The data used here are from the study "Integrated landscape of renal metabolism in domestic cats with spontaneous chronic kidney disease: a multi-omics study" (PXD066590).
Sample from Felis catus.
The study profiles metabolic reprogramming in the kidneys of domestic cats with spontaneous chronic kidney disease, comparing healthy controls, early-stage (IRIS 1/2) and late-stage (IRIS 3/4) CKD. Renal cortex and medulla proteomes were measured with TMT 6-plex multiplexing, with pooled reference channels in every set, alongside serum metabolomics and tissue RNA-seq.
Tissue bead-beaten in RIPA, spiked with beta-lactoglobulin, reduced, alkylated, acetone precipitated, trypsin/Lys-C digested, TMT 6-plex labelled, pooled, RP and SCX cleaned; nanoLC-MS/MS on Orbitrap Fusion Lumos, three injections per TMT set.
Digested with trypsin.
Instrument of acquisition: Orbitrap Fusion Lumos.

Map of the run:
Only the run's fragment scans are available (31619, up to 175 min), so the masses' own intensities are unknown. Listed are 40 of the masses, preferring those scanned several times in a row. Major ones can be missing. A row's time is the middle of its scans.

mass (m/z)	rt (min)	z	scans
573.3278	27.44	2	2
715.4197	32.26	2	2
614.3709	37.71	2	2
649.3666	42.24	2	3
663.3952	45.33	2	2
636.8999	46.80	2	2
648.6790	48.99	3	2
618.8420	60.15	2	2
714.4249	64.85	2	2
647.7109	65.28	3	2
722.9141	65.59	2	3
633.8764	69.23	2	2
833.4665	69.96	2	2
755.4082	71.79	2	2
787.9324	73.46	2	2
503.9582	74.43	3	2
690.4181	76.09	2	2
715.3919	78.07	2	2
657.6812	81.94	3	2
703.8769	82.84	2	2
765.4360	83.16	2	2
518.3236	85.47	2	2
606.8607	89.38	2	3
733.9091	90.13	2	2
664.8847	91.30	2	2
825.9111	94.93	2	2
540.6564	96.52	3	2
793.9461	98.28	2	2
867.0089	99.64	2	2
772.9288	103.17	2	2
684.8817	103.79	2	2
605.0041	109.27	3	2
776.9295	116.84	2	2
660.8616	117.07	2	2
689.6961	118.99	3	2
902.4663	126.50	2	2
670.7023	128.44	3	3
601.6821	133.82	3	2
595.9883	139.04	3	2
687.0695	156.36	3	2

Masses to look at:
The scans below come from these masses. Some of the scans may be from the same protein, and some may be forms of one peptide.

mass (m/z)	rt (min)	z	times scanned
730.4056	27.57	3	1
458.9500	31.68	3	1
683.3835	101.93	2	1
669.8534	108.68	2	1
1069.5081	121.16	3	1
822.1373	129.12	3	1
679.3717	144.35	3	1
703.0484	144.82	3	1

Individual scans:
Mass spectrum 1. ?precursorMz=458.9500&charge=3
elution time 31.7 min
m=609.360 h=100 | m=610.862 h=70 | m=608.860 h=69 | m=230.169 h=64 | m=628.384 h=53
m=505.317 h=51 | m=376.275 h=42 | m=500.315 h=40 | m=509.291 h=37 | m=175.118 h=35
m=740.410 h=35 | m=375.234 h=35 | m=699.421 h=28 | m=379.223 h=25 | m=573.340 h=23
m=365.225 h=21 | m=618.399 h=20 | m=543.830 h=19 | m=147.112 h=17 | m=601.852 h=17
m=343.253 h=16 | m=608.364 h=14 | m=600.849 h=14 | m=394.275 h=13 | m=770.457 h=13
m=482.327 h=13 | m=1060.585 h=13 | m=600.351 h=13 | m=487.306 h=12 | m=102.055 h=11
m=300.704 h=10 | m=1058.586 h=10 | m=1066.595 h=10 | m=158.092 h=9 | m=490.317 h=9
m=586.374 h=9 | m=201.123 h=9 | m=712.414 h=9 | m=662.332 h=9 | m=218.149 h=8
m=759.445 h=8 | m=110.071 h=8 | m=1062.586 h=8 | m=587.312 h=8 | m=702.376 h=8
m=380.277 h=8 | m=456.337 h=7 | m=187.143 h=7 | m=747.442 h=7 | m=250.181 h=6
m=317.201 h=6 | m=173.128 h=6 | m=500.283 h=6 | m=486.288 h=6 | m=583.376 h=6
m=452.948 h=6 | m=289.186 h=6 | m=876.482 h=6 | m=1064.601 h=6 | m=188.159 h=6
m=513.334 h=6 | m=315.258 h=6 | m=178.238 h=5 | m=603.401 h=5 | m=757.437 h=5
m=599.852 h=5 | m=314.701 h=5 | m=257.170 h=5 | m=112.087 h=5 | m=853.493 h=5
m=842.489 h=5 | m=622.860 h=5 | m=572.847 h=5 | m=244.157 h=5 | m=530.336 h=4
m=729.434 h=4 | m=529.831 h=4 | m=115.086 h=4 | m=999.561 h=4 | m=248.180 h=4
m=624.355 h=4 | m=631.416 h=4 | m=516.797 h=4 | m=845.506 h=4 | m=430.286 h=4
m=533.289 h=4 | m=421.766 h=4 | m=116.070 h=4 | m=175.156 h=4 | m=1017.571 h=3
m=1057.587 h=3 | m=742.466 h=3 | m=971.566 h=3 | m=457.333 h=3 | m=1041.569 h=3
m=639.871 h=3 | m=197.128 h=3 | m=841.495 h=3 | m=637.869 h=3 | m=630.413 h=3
Rank 1: (tmt)-LREEIEK(tmt)
P(correct): 0.98
Source protein: Caldesmon 1 (CALD1, A0ABI7WW06)
Assignments: 102.055 -> imm(E) | 112.087 -> imm(R-NH3) | 230.169 -> intact tag | 244.157 -> y2-H2O^2 | 250.181 -> b2^2 | 314.701 -> b3^2 | 315.258 -> a1 | 343.253 -> b1 | 376.275 -> y1 | 379.223 -> b4^2 | 452.948 -> precursor-H2O^3 | 482.327 -> b2-NH3 | 487.306 -> y2-H2O | 500.283 -> b6^2 | 505.317 -> y2 | 516.797 -> y6^2 | 618.399 -> y3 | 729.434 -> y4-H2O | 740.410 -> b4-NH3 | 747.442 -> y4 | 757.437 -> b4 | 853.493 -> b5-NH3 | 876.482 -> y5 | 971.566 -> a6 | 999.561 -> b6

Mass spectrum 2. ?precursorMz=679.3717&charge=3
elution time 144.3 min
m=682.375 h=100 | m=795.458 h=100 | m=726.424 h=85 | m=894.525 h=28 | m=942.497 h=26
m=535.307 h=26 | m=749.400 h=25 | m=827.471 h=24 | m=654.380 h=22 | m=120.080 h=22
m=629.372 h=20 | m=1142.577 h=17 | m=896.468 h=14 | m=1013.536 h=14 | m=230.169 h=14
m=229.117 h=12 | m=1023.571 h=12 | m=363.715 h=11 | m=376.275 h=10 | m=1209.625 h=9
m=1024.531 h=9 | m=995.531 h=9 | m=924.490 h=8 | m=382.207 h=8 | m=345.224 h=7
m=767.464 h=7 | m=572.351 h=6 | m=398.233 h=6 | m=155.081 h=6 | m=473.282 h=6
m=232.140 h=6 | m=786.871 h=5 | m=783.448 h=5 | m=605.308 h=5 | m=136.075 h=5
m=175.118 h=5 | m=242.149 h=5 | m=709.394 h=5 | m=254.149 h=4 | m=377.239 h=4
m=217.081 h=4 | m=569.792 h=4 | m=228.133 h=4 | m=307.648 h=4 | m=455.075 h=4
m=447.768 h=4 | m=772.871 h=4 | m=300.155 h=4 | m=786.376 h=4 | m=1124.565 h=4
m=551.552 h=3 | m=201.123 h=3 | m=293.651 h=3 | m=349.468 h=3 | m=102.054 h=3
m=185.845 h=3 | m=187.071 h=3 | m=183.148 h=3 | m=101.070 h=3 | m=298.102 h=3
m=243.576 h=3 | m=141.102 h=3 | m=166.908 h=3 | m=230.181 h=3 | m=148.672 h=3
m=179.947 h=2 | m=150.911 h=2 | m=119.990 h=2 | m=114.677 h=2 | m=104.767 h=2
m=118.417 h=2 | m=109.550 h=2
Rank 1: (tmt)-FTGFIVEADTPGVQIGR
P(correct): 0.99
Source protein: Medium-chain specific acyl-CoA dehydrogenase, mitochondrial (ALDH1A3, A0ABI7Y1A1)
Assignments: 101.070 -> imm(Q) | 102.054 -> imm(E) | 120.080 -> imm(F) | 155.081 -> internal-PG | 175.118 -> y1 | 187.071 -> internal-AD | 201.123 -> internal-VE-CO | 217.081 -> internal-DT | 228.133 -> internal-VQ | 229.117 -> internal-VE | 230.169 -> intact tag | 232.140 -> y2 | 242.149 -> internal-QI | 254.149 -> internal-PGV | 300.155 -> internal-VEA | 345.224 -> y3 | 363.715 -> y7^2 | 377.239 -> b1 | 382.207 -> internal-PGVQ | 473.282 -> y4 | 535.307 -> b3 | 572.351 -> y5 | 629.372 -> y6 | 654.380 -> a4 | 682.375 -> b4 | 709.394 -> y7-NH3 | 726.424 -> y7 | 767.464 -> a5 | 795.458 -> b5 | 827.471 -> y8 | 894.525 -> b6 | 924.490 -> y9-H2O | 942.497 -> y9 | 995.531 -> y10-H2O | 1013.536 -> y10 | 1023.571 -> b7 | 1124.565 -> y11-H2O | 1142.577 -> y11 | 1209.625 -> b9

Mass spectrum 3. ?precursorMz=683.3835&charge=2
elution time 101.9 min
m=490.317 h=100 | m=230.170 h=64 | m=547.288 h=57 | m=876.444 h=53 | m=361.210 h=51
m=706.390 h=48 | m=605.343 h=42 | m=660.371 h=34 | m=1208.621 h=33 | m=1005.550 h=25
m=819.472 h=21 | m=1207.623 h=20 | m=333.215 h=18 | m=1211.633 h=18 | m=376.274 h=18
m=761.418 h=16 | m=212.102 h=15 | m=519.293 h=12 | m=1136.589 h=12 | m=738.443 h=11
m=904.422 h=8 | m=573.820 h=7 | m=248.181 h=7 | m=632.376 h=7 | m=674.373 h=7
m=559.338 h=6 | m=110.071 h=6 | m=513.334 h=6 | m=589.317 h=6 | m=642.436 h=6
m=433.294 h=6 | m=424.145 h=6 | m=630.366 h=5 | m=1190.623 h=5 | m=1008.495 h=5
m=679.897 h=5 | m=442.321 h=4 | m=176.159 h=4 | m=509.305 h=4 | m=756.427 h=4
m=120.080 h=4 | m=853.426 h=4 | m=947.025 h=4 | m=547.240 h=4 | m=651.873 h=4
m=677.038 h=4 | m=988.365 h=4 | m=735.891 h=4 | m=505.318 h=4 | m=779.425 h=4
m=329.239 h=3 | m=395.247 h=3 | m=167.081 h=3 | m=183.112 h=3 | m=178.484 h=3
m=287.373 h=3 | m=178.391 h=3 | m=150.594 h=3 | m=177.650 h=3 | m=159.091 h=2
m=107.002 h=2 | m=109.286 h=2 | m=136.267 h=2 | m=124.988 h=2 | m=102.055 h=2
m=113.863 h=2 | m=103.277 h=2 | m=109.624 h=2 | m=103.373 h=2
Rank 1: (tmt)-MWITN(deam)GGK(tmt)
P(correct): 0.99
Source protein: Medium-chain specific acyl-CoA dehydrogenase, mitochondrial (ALDH1A3, A0ABI7Y1A1)
Assignments: 159.091 -> imm(W) | 230.170 -> intact tag | 333.215 -> a1 | 361.210 -> b1 | 376.274 -> y1 | 433.294 -> y2 | 490.317 -> y3 | 519.293 -> a2 | 547.288 -> b2 | 605.343 -> y4 | 632.376 -> a3 | 660.371 -> b3 | 674.373 -> precursor-H2O^2 | 706.390 -> y5 | 761.418 -> b4 | 819.472 -> y6 | 876.444 -> b5 | 1005.550 -> y7

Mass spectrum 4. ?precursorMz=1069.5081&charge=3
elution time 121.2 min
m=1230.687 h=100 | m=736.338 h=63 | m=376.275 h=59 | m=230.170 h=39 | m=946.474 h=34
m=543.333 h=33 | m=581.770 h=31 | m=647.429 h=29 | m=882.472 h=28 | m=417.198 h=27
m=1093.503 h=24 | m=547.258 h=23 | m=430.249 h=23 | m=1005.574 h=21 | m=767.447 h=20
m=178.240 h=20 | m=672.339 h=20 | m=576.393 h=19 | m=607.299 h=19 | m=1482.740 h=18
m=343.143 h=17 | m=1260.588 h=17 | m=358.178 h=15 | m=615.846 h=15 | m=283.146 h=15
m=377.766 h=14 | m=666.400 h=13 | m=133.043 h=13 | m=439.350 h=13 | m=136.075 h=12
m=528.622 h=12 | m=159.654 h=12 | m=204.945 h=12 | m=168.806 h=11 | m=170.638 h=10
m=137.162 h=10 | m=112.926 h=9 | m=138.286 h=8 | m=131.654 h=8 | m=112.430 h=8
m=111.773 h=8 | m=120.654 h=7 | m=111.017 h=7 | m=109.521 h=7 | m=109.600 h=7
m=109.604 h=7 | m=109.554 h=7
Rank 1: (tmt)-M(ox)TEEPLM(ox)C(cam)AYC(cam)VTEPGAGSDVASIK(tmt)
P(correct): 0.90
Source protein: Medium-chain specific acyl-CoA dehydrogenase, mitochondrial (ALDH1A3, A0ABI7Y1A1)
Assignments: 133.043 -> imm(C(cam)) | 136.075 -> imm(Y) | 230.170 -> intact tag | 358.178 -> internal-PLM(ox) | 376.275 -> y1 | 576.393 -> y3 | 607.299 -> b3 | 615.846 -> y11^2 | 647.429 -> y4 | 672.339 -> b4-CH4SO | 736.338 -> b4 | 882.472 -> b6-CH4SO | 946.474 -> b6 | 1005.574 -> y8 | 1093.503 -> b7 | 1230.687 -> y11

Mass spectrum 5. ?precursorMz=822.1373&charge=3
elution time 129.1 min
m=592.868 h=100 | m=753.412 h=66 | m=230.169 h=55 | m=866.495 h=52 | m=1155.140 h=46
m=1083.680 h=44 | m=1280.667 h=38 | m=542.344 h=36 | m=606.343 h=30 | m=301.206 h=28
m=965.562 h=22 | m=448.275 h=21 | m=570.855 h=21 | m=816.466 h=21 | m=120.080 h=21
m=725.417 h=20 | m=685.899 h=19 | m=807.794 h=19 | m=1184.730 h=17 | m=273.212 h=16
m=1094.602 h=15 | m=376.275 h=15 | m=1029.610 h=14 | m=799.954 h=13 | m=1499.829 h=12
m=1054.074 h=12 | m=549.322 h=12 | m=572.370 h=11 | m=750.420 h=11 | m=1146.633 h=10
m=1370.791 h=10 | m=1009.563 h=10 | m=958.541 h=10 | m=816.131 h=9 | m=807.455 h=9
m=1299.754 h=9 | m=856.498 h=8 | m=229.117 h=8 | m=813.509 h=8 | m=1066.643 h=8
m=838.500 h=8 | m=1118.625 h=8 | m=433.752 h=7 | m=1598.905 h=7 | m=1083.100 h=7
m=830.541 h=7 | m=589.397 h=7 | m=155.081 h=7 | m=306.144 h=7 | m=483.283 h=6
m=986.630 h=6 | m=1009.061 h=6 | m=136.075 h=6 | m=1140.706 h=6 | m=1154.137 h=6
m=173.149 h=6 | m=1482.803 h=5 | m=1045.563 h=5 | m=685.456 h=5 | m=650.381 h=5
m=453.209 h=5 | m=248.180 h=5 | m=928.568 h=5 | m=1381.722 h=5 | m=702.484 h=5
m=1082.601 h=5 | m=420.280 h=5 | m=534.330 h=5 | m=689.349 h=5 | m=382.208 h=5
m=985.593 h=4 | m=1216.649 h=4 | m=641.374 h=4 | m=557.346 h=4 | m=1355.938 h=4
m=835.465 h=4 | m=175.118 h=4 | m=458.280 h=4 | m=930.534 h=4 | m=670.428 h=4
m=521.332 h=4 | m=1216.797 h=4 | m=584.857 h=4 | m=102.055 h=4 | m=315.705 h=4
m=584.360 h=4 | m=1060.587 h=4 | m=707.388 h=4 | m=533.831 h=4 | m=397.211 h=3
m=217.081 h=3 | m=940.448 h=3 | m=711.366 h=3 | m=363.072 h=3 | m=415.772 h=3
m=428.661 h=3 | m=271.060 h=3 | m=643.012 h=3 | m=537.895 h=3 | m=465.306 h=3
Rank 1: (tmt)-AFTGFIVEADTPGVQIGRK(tmt)
P(correct): 0.99
Source protein: Medium-chain specific acyl-CoA dehydrogenase, mitochondrial (ALDH1A3, A0ABI7Y1A1)
Assignments: 102.055 -> imm(E) | 120.080 -> imm(F) | 155.081 -> internal-PG | 217.081 -> internal-DT | 229.117 -> internal-VE | 230.169 -> intact tag | 273.212 -> a1 | 301.206 -> b1 | 306.144 -> internal-FTG | 376.275 -> y1 | 382.208 -> internal-PGVQ | 415.772 -> y5^2 | 420.280 -> a2 | 448.275 -> b2 | 453.209 -> internal-FTGF | 465.306 -> y6^2 | 521.332 -> a3 | 533.831 -> y8-NH3^2 | 534.330 -> y8-NH3^2 isotope | 542.344 -> y8^2 | 549.322 -> b3 | 572.370 -> y3-NH3 | 584.360 -> y9-NH3^2 | 584.857 -> y9-NH3^2 isotope | 589.397 -> y3 | 592.868 -> y9^2 | 606.343 -> b4 | 641.374 -> y10-H2O^2 | 650.381 -> y10^2 | 685.456 -> y4-NH3 | 685.899 -> y11^2 | 702.484 -> y4 | 725.417 -> a5 | 750.420 -> y12^2 | 753.412 -> b5 | 799.954 -> y13^2 | 813.509 -> y5-NH3 | 816.131 -> precursor-H2O^3 | 816.466 -> precursor-NH3^3 | 830.541 -> y5 | 838.500 -> a6 | 856.498 -> y14^2 | 866.495 -> b6 | 958.541 -> y16^2 | 965.562 -> b7 | 986.630 -> y7 | 1009.061 -> y17^2 | 1009.563 -> y17^2 isotope | 1082.601 -> y18^2 | 1083.100 -> y18^2 isotope | 1083.680 -> y8 | 1094.602 -> b8 | 1184.730 -> y9 | 1280.667 -> b10 | 1299.754 -> y10 | 1370.791 -> y11 | 1381.722 -> b11 | 1482.803 -> y12-NH3 | 1499.829 -> y12 | 1598.905 -> y13

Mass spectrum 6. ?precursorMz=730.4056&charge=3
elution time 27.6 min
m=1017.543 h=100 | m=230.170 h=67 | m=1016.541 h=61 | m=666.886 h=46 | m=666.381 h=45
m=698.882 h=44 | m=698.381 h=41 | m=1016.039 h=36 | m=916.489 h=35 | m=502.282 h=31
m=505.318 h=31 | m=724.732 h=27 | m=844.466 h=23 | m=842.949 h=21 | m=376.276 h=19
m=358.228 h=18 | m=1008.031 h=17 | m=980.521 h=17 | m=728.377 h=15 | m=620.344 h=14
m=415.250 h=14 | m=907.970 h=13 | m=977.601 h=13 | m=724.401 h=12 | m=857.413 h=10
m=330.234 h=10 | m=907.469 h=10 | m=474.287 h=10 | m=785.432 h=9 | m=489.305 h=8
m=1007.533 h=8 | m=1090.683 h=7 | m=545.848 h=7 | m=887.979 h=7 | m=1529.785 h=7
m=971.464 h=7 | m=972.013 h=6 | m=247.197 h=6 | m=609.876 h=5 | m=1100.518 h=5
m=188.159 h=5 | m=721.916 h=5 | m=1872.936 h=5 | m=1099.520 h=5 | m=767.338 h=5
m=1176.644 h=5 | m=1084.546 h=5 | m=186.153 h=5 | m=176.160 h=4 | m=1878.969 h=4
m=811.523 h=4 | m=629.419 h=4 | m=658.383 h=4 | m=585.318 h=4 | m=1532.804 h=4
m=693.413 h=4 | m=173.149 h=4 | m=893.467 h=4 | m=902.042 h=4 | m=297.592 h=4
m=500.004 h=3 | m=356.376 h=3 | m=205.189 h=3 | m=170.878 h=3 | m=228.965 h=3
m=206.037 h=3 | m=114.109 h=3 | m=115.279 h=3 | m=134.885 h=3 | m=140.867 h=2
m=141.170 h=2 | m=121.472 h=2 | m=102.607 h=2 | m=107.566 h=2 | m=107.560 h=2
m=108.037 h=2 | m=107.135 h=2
Rank 1: (tmt)-QGSPEENQIK(tmt)DEK(tmt)
P(correct): 0.99
Source protein: a variant or close relative of Caldesmon 1 (CALD1, A0ABI7WW06)
Assignments: 230.170 -> intact tag | 330.234 -> a1 | 358.228 -> b1 | 376.276 -> y1 | 415.250 -> b2 | 474.287 -> a3 | 489.305 -> y4^2 | 502.282 -> b3 | 505.318 -> y2 | 545.848 -> y5^2 | 609.876 -> y6^2 | 620.344 -> y3 | 658.383 -> y7-NH3^2 | 724.401 -> precursor-H2O^3 | 724.732 -> precursor-NH3^3 | 728.377 -> b5 | 785.432 -> b10^2 | 842.949 -> b11^2 | 844.466 -> y10^2 | 857.413 -> b6 | 887.979 -> y11^2 | 907.469 -> b12^2 | 907.970 -> b12^2 isotope | 916.489 -> y12^2 | 971.464 -> b7 | 977.601 -> y4 | 1090.683 -> y5 | 1099.520 -> b8 | 1100.518 -> b8 isotope

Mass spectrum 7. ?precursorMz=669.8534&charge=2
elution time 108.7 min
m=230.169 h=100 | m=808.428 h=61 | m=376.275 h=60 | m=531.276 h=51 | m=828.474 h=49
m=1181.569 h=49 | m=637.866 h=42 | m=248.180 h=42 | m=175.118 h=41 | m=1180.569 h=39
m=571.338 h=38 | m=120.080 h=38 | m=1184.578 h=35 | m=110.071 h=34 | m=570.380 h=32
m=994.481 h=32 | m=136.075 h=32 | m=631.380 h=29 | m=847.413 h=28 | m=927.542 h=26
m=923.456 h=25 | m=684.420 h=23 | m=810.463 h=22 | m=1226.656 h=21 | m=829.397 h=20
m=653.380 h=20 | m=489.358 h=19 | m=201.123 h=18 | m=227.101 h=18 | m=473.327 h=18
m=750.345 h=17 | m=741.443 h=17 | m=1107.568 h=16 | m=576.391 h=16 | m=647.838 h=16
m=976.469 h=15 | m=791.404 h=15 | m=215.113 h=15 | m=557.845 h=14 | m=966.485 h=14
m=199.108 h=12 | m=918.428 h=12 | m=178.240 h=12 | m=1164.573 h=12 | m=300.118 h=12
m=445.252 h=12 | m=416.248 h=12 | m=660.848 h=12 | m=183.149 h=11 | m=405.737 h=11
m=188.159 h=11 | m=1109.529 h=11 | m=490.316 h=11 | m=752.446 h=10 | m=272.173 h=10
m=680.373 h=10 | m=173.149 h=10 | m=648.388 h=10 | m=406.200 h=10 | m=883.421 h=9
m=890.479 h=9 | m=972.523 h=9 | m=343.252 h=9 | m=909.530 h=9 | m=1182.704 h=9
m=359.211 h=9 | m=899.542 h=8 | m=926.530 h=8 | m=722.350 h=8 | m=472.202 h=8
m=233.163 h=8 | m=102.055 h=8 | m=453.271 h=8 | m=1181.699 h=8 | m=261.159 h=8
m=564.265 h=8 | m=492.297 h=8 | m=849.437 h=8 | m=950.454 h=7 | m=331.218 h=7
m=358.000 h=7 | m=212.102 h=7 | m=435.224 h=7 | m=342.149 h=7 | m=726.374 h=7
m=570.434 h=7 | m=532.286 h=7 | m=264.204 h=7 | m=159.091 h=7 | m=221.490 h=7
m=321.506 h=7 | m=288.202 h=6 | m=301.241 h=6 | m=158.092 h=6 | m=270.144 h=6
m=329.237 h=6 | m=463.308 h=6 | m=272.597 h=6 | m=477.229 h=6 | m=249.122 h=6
Rank 1: (tmt)-WDQSTFLGR
P(correct): 0.99
Source protein: Sidoreflexin (SFXN3, A0ABI7WZG2)
Assignments: 120.080 -> imm(F) | 158.092 -> y1-NH3 | 159.091 -> imm(W) | 175.118 -> y1 | 215.113 -> y2-NH3 | 230.169 -> intact tag | 416.248 -> b1 | 492.297 -> y4 | 531.276 -> b2 | 660.848 -> precursor-H2O^2 | 680.373 -> y6 | 791.404 -> y7-NH3 | 808.428 -> y7 | 829.397 -> b5-H2O | 847.413 -> b5 | 923.456 -> y8 | 966.485 -> a6 | 976.469 -> b6-H2O | 994.481 -> b6 | 1107.568 -> b7 | 1164.573 -> b8

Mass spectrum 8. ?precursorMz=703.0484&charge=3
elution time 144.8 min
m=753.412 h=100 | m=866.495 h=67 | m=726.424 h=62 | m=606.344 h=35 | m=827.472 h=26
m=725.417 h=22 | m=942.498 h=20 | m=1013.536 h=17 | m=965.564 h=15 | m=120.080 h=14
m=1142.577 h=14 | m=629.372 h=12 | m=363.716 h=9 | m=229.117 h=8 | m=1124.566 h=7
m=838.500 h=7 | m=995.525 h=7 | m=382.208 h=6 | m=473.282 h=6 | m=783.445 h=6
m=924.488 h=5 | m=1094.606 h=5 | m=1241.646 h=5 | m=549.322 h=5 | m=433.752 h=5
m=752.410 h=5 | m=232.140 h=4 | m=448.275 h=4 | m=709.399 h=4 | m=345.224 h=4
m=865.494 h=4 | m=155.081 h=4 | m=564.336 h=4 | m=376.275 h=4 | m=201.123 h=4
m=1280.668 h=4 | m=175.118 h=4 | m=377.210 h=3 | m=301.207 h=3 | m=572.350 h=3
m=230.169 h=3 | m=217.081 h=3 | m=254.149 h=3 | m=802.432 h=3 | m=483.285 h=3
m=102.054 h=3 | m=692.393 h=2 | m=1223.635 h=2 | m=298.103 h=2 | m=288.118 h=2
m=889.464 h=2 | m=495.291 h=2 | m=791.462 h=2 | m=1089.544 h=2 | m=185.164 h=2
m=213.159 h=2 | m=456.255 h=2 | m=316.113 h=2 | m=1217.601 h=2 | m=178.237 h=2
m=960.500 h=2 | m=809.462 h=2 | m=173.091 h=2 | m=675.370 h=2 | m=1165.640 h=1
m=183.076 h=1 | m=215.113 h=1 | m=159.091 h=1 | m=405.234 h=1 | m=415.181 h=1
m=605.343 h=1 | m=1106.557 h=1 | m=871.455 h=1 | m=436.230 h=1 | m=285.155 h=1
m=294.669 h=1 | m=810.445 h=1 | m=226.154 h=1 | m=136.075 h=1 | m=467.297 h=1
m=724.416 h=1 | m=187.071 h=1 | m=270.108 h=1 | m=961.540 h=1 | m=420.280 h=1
Relative to scan 2, this peptide measures about 71.03 Da heavier. Shared peaks include scan 2's y5, y6, y7, y7^2, y8, y9, y10 and y11. Shifted by that mass: that scan's b1 to 448.275 (b2 here), b3 to 606.344 (b4 here), b4 to 753.412 (b5 here), b5 to 866.495 (b6 here), b6 to 965.564 (b7 here).
Rank 1: (tmt)-AFTGFIVEADTPGVQIGR
P(correct): 0.99
Source protein: Medium-chain specific acyl-CoA dehydrogenase, mitochondrial (ALDH1A3, A0ABI7Y1A1)
Assignments: 102.054 -> imm(E) | 120.080 -> imm(F) | 155.081 -> internal-PG | 175.118 -> y1 | 185.164 -> internal-IV-CO | 187.071 -> internal-AD | 201.123 -> internal-VE-CO | 213.159 -> internal-IV | 215.113 -> y2-NH3 | 217.081 -> internal-DT | 229.117 -> internal-VE | 230.169 -> intact tag | 232.140 -> y2 | 254.149 -> internal-PGV | 270.108 -> internal-ADT-H2O | 285.155 -> internal-GVQ | 288.118 -> internal-ADT | 298.103 -> internal-EAD-H2O | 301.207 -> b1 | 316.113 -> internal-EAD | 345.224 -> y3 | 363.716 -> y7^2 | 382.208 -> internal-PGVQ | 405.234 -> y8-H2O^2 | 415.181 -> internal-VEAD | 420.280 -> a2 | 448.275 -> b2 | 456.255 -> y4-NH3 | 473.282 -> y4 | 495.291 -> internal-PGVQI | 549.322 -> b3 | 572.350 -> y5 | 606.344 -> b4 | 629.372 -> y6 | 709.399 -> y7-NH3 | 725.417 -> a5 | 726.424 -> y7 | 753.412 -> b5 | 809.462 -> y8-H2O | 810.445 -> y8-NH3 | 827.472 -> y8 | 838.500 -> a6 | 866.495 -> b6 | 924.488 -> y9-H2O | 942.498 -> y9 | 965.564 -> b7 | 995.525 -> y10-H2O | 1013.536 -> y10 | 1094.606 -> b8 | 1124.566 -> y11-H2O | 1142.577 -> y11 | 1165.640 -> b9 | 1223.635 -> y12-H2O | 1241.646 -> y12 | 1280.668 -> b10

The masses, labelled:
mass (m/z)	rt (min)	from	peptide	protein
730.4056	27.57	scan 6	(tmt)-QGSPEENQIK(tmt)DEK(tmt)	a variant or close relative of CALD1
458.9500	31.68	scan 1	(tmt)-LREEIEK(tmt)	CALD1
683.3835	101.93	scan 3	(tmt)-MWITN(deam)GGK(tmt)	ALDH1A3
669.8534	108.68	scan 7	(tmt)-WDQSTFLGR	SFXN3
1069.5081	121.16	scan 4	(tmt)-M(ox)TEEPLM(ox)C(cam)AYC(cam)VTEPGAGSDVASIK(tmt)	ALDH1A3
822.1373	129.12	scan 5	(tmt)-AFTGFIVEADTPGVQIGRK(tmt)	ALDH1A3
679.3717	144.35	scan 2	(tmt)-FTGFIVEADTPGVQIGR	ALDH1A3
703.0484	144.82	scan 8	(tmt)-AFTGFIVEADTPGVQIGR	ALDH1A3

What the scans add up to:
- Scans 1 and 6: 2 peptides of Caldesmon 1 (CALD1, A0ABI7WW06) or of its close relatives.
- Scans 2, 3, 4, 5 and 8: 5 peptides of Medium-chain specific acyl-CoA dehydrogenase, mitochondrial (ALDH1A3, A0ABI7Y1A1). These scans cover residues 209-233, 250-257 and 278-296 of its 481 residues.